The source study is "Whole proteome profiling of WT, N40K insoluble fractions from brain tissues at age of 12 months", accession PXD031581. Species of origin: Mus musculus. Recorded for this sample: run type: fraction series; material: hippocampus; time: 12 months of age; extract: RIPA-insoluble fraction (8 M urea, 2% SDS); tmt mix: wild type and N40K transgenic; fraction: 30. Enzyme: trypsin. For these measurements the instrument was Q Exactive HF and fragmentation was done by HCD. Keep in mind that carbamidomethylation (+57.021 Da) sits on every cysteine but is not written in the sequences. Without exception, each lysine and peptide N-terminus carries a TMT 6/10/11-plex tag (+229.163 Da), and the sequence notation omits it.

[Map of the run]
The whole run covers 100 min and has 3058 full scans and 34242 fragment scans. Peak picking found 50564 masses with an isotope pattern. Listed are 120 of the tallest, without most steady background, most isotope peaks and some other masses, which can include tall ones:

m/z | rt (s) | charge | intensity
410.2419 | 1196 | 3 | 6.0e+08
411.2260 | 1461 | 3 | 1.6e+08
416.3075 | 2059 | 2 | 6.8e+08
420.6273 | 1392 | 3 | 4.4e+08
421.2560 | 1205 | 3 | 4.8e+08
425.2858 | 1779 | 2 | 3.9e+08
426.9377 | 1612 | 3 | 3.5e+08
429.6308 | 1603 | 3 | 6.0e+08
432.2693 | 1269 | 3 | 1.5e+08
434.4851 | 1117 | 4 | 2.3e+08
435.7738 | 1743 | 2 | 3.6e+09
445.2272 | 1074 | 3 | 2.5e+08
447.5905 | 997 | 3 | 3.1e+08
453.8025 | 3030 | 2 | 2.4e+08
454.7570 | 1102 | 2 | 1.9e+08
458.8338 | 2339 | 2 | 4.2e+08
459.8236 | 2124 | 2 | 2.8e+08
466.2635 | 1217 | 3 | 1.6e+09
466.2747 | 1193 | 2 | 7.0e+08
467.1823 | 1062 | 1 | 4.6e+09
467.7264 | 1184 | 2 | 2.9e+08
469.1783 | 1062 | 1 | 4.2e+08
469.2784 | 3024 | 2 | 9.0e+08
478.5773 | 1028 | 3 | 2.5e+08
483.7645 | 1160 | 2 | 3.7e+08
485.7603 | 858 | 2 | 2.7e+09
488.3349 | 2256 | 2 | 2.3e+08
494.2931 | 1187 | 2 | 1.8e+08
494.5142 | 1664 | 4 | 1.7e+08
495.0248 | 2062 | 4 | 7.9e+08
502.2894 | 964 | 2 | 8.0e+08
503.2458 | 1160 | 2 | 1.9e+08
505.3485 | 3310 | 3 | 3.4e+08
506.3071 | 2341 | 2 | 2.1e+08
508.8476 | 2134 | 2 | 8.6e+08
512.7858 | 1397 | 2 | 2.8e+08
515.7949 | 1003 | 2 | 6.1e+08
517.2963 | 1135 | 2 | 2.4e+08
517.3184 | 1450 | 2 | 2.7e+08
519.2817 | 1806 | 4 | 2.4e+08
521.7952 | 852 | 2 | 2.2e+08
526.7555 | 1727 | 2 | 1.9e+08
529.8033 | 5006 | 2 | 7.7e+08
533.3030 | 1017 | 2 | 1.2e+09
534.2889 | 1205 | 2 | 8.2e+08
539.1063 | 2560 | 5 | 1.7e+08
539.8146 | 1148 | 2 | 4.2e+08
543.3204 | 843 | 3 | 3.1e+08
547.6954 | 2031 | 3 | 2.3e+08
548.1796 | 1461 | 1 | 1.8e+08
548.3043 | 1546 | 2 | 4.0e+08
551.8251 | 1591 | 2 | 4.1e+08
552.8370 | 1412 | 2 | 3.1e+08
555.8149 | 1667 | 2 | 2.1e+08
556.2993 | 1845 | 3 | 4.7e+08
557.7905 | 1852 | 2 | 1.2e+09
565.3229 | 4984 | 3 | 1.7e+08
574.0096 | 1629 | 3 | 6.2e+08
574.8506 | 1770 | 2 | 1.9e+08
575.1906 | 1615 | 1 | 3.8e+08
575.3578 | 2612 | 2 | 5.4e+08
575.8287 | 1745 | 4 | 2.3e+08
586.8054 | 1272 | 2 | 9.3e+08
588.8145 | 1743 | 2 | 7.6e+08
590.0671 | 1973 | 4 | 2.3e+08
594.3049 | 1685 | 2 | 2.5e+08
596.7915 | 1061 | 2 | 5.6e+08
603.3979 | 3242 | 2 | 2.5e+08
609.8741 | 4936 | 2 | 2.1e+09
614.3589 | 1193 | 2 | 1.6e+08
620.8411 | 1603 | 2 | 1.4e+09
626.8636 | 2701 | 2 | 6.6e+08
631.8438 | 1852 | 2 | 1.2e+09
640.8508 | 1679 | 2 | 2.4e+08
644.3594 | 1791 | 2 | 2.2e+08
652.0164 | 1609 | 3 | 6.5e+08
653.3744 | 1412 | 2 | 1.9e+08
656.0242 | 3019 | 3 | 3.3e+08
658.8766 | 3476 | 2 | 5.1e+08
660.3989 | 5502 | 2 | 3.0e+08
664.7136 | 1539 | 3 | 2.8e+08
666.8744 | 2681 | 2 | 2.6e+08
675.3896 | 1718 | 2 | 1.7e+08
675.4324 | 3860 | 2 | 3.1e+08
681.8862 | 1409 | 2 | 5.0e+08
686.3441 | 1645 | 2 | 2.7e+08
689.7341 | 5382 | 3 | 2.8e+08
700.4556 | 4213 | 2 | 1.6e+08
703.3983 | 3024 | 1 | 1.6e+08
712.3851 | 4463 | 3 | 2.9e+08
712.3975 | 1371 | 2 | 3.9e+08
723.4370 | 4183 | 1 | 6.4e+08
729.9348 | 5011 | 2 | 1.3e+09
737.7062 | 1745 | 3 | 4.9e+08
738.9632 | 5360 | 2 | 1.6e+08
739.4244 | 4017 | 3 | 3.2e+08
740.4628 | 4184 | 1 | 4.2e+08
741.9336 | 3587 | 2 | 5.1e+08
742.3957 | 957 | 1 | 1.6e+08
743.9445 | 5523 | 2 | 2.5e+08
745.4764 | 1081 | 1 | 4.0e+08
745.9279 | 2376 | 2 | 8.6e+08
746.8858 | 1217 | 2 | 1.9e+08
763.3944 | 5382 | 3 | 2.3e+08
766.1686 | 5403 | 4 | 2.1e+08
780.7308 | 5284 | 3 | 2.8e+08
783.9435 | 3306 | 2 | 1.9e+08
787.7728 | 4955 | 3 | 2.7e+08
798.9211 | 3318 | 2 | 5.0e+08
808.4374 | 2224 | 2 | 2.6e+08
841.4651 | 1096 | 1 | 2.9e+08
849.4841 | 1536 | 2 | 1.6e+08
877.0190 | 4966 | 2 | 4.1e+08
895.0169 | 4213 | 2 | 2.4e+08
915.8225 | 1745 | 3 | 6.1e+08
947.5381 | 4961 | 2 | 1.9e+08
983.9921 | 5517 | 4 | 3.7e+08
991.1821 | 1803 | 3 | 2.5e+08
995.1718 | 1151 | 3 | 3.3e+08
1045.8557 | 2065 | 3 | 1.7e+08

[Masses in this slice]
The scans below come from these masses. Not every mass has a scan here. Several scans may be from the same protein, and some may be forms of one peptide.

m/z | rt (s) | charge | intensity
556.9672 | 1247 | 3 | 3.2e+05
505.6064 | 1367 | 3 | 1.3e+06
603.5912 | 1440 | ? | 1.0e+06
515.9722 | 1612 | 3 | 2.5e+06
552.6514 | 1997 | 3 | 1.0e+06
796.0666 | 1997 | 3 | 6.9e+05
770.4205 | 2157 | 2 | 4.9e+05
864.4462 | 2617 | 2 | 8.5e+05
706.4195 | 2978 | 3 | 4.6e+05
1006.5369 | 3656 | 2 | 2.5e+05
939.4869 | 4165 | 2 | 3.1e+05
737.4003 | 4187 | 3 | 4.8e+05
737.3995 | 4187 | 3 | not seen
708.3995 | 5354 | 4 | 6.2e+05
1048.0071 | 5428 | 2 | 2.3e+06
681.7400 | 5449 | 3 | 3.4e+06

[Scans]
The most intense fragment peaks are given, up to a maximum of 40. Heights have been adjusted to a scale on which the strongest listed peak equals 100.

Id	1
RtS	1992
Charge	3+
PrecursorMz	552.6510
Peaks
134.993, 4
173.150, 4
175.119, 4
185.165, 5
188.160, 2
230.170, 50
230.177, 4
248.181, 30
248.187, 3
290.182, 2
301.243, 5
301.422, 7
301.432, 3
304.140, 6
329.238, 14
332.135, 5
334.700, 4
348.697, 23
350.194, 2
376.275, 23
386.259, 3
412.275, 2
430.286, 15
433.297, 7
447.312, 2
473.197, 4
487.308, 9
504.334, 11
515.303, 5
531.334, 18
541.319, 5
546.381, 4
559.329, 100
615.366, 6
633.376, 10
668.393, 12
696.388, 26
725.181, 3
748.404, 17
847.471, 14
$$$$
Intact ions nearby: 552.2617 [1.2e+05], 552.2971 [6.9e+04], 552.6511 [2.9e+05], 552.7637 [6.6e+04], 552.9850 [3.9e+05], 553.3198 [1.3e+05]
Fragment annotation:
230.170  whole tag
301.243  a1+
329.238  b1+
348.697  b4++
376.275  y1+
412.275  b2-H2O+
430.286  b2+
487.308  y2-NH3+
504.334  y2+
531.334  a3+
541.319  b3-H2O+
559.329  b3+
615.366  y3-H2O+
633.376  y3+
668.393  a4+
696.388  b4+
748.404  y4+
847.471  y5+
ID: VTEHIVDEQK (99%)

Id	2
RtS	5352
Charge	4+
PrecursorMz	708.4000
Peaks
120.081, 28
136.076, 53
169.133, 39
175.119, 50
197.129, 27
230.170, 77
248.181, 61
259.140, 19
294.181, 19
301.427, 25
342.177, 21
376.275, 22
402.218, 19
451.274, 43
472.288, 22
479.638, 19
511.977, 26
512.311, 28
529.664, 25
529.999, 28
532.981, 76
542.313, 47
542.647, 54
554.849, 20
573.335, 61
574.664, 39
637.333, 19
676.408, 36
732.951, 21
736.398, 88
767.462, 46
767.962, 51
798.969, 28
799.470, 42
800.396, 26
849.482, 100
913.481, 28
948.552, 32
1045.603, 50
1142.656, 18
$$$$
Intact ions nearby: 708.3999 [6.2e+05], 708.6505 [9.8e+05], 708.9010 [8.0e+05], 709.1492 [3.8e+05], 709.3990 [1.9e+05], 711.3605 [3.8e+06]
Fragment annotation:
136.076  immonium Y
175.119  y1+
230.170  whole tag
259.140  y2-NH3+
294.181  int PPV
402.218  b2+
451.274  b8+++
472.288  y4-CH4SO+
542.313  b10+++
542.647  b10+++ isotope
554.849  b6-NH3++
573.335  y5-CH4SO+
574.664  b11+++
637.333  y5+
676.408  b8++
732.951  b9++
736.398  y6-CH4SO+
800.396  y6+
849.482  y7-CH4SO+
913.481  y7+
948.552  y8-CH4SO+
1045.603  y9-CH4SO+
1142.656  y10-CH4SO+
ID: GDRLPKPELCPPVLYTLM(+15.99)TR (90%)

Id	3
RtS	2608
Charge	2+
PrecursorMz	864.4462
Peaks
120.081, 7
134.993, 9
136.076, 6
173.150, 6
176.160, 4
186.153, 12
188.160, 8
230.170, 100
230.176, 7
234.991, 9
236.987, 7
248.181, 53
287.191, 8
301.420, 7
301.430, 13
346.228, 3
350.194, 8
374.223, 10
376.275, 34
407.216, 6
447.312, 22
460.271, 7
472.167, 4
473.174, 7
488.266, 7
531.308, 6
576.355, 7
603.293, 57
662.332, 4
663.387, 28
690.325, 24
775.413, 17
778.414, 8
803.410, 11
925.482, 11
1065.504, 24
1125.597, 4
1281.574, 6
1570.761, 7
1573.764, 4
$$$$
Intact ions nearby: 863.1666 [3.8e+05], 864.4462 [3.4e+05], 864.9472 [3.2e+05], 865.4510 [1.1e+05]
Fragment annotation:
120.081  immonium F
230.170  whole tag
287.191  b1+
346.228  a2+
374.223  b2+
376.275  y1+
447.312  y2+
460.271  a3+
488.266  b3+
576.355  y3+
603.293  b4+
662.332  a5+
663.387  y4+
690.325  b5+
775.413  a6+
778.414  y5+
803.410  b6+
925.482  y6+
1065.504  b8+
1125.597  y8+
1281.574  b10+
ID: GSNDSIFDSEAK (99%)

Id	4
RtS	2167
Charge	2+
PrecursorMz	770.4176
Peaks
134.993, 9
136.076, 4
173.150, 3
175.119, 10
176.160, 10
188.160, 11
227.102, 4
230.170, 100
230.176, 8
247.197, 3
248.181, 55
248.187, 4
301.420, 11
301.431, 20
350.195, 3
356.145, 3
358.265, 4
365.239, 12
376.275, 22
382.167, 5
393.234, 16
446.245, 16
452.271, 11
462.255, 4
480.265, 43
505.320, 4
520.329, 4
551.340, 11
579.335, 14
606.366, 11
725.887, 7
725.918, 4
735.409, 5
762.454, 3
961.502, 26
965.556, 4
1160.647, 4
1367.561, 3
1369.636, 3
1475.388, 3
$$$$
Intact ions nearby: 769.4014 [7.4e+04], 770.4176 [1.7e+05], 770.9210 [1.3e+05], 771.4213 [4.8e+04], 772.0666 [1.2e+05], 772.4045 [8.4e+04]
Fragment annotation:
136.076  immonium Y
230.170  whole tag
356.145  int PEE
358.265  y1-H2O+
365.239  a1+
376.275  y1+
393.234  b1+
452.271  a2+
462.255  b2-H2O+
480.265  b2+
505.320  y2+
551.340  a3+
579.335  b3+
606.366  y3+
735.409  y4+
961.502  y6+
ID: YSVPEETEK (99%)

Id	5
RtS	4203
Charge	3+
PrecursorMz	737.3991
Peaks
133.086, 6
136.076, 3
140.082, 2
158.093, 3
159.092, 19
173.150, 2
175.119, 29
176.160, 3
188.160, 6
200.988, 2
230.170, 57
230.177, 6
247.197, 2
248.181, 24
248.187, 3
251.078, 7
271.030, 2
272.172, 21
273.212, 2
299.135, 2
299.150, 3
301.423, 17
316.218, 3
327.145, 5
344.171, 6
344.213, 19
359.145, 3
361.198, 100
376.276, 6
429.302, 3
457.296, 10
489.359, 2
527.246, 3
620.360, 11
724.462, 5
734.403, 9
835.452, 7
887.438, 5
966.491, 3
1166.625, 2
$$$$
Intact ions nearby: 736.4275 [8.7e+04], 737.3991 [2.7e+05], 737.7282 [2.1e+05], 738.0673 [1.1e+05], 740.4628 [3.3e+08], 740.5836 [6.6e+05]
Fragment annotation:
136.076  immonium Y
158.093  y1-NH3+
159.092  immonium W
175.119  y1+
230.170  whole tag
299.135  int PSN
316.218  a1+
344.171  y2-NH3+
344.213  b1+
361.198  y2+
429.302  a2+
457.296  b2+
527.246  int PSNLD
620.360  b3+
734.403  b4+
835.452  b5+
887.438  y7+
966.491  b6+
ID: NLYNTMKPSNLDWR (99%)

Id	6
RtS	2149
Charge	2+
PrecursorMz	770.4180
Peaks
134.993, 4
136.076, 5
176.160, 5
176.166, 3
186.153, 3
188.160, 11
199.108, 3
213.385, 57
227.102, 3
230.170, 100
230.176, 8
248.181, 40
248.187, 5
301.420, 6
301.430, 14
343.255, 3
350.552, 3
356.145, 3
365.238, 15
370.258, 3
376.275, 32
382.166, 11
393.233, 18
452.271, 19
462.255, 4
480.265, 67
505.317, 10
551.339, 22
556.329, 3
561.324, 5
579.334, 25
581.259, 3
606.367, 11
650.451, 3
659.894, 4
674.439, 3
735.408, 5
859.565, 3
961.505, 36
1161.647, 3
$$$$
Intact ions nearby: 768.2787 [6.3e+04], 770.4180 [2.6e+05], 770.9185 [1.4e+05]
Same precursor as scan 4 and at about the same time. The peaks in common include that scan's b1+, b2+, b3+, y1+, y2+, y3+, y4+ and y6+.
Fragment annotation:
136.076  immonium Y
199.108  int PE-CO
227.102  int PE
230.170  whole tag
356.145  int PEE
365.238  a1+
376.275  y1+
393.233  b1+
452.271  a2+
462.255  b2-H2O+
480.265  b2+
505.317  y2+
551.339  a3+
561.324  b3-H2O+
579.334  b3+
606.367  y3+
735.408  y4+
961.505  y6+
ID: YSVPEETEK (99%)

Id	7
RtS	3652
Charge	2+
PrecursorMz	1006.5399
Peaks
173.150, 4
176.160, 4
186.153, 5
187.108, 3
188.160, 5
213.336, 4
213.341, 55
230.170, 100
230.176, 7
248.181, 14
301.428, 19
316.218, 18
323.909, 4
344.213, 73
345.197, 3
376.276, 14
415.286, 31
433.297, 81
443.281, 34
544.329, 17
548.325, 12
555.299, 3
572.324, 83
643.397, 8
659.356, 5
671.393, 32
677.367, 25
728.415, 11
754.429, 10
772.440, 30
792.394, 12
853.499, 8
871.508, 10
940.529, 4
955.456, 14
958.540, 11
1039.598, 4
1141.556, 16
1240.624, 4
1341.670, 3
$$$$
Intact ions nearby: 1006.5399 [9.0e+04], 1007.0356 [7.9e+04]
Fragment annotation:
187.108  int VS
230.170  whole tag
316.218  a1+
344.213  b1+
376.276  y1+
415.286  a2+
433.297  y2+
443.281  b2+
544.329  a3+
548.325  y3+
555.299  b3-NH3+
572.324  b3+
643.397  a4+
659.356  y4-H2O+
671.393  b4+
677.367  y4+
754.429  b5-H2O+
772.440  b5+
792.394  y5+
853.499  b6-H2O+
871.508  b6+
940.529  b7-H2O+
955.456  y6+
958.540  b7+
1039.598  b8-H2O+
1141.556  y8+
1240.624  y9+
1341.670  y10+
ID: NVEVTVSVYDEDGK (90%)

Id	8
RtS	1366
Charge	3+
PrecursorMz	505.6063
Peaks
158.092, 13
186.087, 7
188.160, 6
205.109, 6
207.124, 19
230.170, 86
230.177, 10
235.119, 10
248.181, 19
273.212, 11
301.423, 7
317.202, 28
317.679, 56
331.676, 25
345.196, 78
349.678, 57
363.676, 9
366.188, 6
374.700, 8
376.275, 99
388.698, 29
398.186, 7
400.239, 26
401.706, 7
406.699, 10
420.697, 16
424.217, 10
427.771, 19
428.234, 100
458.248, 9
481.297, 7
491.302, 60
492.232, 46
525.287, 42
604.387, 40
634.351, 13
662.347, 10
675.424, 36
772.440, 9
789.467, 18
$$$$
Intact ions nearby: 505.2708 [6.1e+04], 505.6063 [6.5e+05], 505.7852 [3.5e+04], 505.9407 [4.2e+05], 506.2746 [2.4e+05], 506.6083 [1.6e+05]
Fragment annotation:
158.092  int NA-CO
186.087  int NA
207.124  int PH-CO
230.170  whole tag
235.119  int PH
317.202  a1+
345.196  b1+
363.676  b4++
376.275  y1+
420.697  b5++
428.234  b2-CH4SO+
491.302  y2+
492.232  b2+
525.287  b3-CH4SO+
604.387  y3+
662.347  b4-CH4SO+
675.424  y4+
772.440  y5-NH3+
789.467  y5+
ID: DM(+15.99)PHNALDK (99%)

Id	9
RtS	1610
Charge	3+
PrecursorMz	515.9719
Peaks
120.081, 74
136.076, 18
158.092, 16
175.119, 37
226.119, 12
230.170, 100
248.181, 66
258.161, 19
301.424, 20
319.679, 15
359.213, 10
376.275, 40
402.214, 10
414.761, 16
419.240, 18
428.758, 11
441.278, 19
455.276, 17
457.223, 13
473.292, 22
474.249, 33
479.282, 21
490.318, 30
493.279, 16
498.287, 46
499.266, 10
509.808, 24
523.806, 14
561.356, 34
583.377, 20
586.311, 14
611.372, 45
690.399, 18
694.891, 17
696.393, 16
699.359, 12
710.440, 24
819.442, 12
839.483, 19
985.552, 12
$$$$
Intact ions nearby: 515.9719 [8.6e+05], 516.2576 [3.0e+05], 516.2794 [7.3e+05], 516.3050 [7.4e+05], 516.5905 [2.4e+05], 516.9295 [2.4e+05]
Fragment annotation:
230.170  whole tag
258.161  b2++
359.213  b1+
376.275  y1+
428.758  b5++
473.292  y2-NH3+
490.318  y2+
493.279  b6++
498.287  b2-NH3+
561.356  y3+
611.372  b3-NH3+
690.399  y4+
710.440  b4-NH3+
819.442  y5+
839.483  b5-NH3+
985.552  b6+
ID: ERIVEEANK (99%)

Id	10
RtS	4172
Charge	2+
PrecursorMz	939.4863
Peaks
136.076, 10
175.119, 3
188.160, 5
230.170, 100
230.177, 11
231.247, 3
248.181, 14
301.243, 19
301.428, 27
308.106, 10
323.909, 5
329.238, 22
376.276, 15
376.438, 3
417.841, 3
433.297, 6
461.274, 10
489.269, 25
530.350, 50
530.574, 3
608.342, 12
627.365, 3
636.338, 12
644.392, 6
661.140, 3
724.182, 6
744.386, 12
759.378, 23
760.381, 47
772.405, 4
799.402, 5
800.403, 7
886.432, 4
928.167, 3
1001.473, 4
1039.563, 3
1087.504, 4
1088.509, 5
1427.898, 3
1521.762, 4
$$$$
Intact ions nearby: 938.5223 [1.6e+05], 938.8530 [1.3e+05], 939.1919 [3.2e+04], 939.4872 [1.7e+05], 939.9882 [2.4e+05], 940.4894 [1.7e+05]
Fragment annotation:
136.076  immonium Y
230.170  whole tag
301.243  a1+
329.238  b1+
376.276  y1+
433.297  y2+
461.274  a2+
489.269  b2+
530.350  y3+
608.342  a3+
627.365  y4-NH3+
636.338  b3+
644.392  y4+
799.402  b4+
886.432  b5+
1087.504  b7+
1088.509  b7+ isotope
ID: VCFYSNSFNPGK (99%)

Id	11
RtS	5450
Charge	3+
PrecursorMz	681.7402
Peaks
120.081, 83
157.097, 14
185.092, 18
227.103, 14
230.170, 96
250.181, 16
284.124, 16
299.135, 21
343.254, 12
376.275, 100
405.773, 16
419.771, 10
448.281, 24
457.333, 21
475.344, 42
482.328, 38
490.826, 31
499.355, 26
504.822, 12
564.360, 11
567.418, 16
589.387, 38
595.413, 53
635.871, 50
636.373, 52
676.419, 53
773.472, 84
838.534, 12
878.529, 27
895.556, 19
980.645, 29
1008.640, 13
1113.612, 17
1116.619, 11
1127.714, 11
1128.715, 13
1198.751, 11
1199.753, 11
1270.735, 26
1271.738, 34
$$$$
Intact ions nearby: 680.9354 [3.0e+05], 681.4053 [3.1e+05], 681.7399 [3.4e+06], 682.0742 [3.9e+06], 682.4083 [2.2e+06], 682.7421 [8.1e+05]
Fragment annotation:
120.081  immonium F
157.097  int PS-CO
185.092  int PS
227.103  int PE
230.170  whole tag
250.181  b2++
284.124  int PEG
299.135  int PSN
343.254  b1+
376.275  y1+
419.771  b5++
448.281  b6++
457.333  y2-H2O+
475.344  y2+
482.328  b2-NH3+
499.355  b2+
504.822  b7++
589.387  y3+
595.413  b3-NH3+
635.871  b9++
636.373  b9++ isotope
676.419  y4+
773.472  y5+
838.534  b5+
878.529  b6-NH3+
895.556  b6+
980.645  a7+
1008.640  b7+
1270.735  b9+
1271.738  b9+ isotope
ID: LRIPEGLFDPSNVK (99%)

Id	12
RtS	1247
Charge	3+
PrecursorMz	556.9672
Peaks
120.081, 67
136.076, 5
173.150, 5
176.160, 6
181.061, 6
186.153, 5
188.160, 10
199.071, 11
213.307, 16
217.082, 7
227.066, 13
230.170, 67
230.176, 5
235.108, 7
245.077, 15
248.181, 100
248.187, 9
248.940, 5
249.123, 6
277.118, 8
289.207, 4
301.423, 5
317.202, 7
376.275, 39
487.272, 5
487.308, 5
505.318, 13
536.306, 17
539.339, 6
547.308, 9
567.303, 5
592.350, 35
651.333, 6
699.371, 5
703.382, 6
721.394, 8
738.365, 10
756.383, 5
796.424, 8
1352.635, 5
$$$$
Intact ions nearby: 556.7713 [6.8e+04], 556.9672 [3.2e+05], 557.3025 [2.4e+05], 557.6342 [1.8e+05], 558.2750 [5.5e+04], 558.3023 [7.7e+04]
Fragment annotation:
136.076  immonium Y
230.170  whole tag
376.275  y1+
487.272  b2+
539.339  y2+
699.371  y3+
796.424  y4+
ID: EQTREPCYK (85%)

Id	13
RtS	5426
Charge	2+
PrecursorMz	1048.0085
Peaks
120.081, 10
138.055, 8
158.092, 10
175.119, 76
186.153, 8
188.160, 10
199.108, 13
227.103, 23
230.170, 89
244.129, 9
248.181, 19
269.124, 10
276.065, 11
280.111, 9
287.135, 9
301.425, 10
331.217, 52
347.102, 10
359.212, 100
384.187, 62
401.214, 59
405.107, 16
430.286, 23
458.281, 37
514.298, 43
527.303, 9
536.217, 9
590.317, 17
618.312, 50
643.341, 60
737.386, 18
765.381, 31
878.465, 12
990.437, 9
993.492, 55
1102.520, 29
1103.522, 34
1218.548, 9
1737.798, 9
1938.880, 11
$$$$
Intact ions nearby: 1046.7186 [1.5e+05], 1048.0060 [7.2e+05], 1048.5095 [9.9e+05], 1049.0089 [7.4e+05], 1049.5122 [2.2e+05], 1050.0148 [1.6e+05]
Fragment annotation:
120.081  immonium F
158.092  y1-NH3+
175.119  y1+
199.108  int PE-CO
227.103  int PE
230.170  whole tag
276.065  int CD
287.135  y2-NH3+
331.217  a1+
347.102  int ACD
359.212  b1+
384.187  y3-NH3+
401.214  y3+
405.107  int CDE
430.286  a2+
458.281  b2+
514.298  y4+
536.217  int CFID
590.317  a3+
618.312  b3+
643.341  y5+
737.386  a4+
765.381  b4+
878.465  b5+
993.492  b6+
1102.520  y9+
1103.522  y9+ isotope
ID: EVCFIDIACDEIPER (99%)

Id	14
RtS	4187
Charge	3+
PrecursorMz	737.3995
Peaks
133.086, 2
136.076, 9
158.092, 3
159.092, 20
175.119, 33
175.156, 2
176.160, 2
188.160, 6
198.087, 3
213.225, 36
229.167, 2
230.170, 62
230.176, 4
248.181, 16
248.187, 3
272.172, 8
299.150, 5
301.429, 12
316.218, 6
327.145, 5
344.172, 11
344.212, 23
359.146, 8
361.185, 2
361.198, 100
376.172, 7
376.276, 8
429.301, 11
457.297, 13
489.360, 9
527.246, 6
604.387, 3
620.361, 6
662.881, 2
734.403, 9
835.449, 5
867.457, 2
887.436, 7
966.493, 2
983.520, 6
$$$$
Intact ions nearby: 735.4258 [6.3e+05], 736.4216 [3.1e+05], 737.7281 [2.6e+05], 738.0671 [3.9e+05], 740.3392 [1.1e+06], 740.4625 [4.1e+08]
Same precursor as scan 5 and at about the same time. The peaks in common include that scan's b2+, b3+, b4+, b5+, b6+, y1+, y2+ and y7+.
Fragment annotation:
136.076  immonium Y
158.092  y1-NH3+
159.092  immonium W
175.119  y1+
230.170  whole tag
316.218  a1+
344.172  y2-NH3+
344.212  b1+
361.198  y2+
429.301  a2+
457.297  b2+
527.246  int PSNLD
620.361  b3+
734.403  b4+
835.449  b5+
887.436  y7+
966.493  b6+
ID: NLYNTMKPSNLDWR (99%)

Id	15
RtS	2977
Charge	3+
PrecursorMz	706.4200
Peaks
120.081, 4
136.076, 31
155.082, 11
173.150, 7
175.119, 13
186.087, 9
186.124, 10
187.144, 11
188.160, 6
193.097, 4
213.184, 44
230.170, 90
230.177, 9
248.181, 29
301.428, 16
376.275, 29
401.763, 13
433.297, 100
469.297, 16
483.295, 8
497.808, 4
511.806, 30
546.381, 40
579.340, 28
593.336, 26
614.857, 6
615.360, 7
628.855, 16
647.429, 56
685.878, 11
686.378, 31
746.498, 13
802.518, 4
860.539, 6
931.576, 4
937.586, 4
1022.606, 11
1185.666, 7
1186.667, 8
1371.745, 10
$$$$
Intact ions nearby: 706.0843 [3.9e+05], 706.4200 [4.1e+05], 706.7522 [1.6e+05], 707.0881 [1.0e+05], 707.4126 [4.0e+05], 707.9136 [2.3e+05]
Fragment annotation:
136.076  immonium Y
186.087  int AN
230.170  whole tag
376.275  y1+
401.763  b4++
433.297  y2+
483.295  b5++
511.806  b6++
546.381  y3+
593.336  b7++
628.855  b8++
647.429  y4+
685.878  b9++
686.378  y11++
746.498  y5+
802.518  b4+
860.539  y6+
931.576  y7+
1022.606  b6+
1185.666  b7+
1186.667  b7+ isotope
1371.745  y11+
ID: KGTGYGYANVTIGK with an M+1 precursor (99%)

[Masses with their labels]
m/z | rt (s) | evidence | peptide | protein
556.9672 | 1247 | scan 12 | EQTREPCYK | N4bp2l2
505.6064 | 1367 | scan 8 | DM(+15.99)PHNALDK | Ptk2b
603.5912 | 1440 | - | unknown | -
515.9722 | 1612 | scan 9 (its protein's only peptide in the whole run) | ERIVEEANK | Hmox2 (rests on one peptide)
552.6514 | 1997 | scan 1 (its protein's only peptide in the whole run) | VTEHIVDEQK | Ttc3 (rests on one peptide)
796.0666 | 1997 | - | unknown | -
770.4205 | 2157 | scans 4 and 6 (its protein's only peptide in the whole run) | YSVPEETEK | Pcdhga9 (rests on one peptide)
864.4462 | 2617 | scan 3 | GSNDSIFDSEAK | Pitpnc1
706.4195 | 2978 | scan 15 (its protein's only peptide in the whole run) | KGTGYGYANVTIGK with an M+1 precursor | Cfap96 (rests on one peptide)
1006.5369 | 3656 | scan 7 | NVEVTVSVYDEDGK | Dock1
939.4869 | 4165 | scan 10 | VCFYSNSFNPGK | Ptk2b
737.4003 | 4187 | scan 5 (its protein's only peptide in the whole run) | NLYNTMKPSNLDWR | Shisa7 (rests on one peptide)
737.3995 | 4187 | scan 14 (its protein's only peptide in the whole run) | NLYNTMKPSNLDWR | Shisa7 (rests on one peptide)
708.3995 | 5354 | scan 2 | GDRLPKPELCPPVLYTLM(+15.99)TR | Ptk2b
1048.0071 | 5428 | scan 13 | EVCFIDIACDEIPER | Pitpnc1
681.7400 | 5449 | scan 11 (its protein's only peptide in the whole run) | LRIPEGLFDPSNVK | Actl6b (rests on one peptide)

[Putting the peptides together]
- Scans 2, 8 and 10: 3 peptides of Protein-tyrosine kinase 2-beta (Ptk2b, Q9QVP9). These scans cover residues 43-54, 189-197 and 641-660 of its 1009 residues.
- Scans 3 and 13: 2 peptides of Cytoplasmic phosphatidylinositol transfer protein 1 (Pitpnc1, Q8K4R4). These scans cover residues 118-129 and 134-148 of its 332 residues.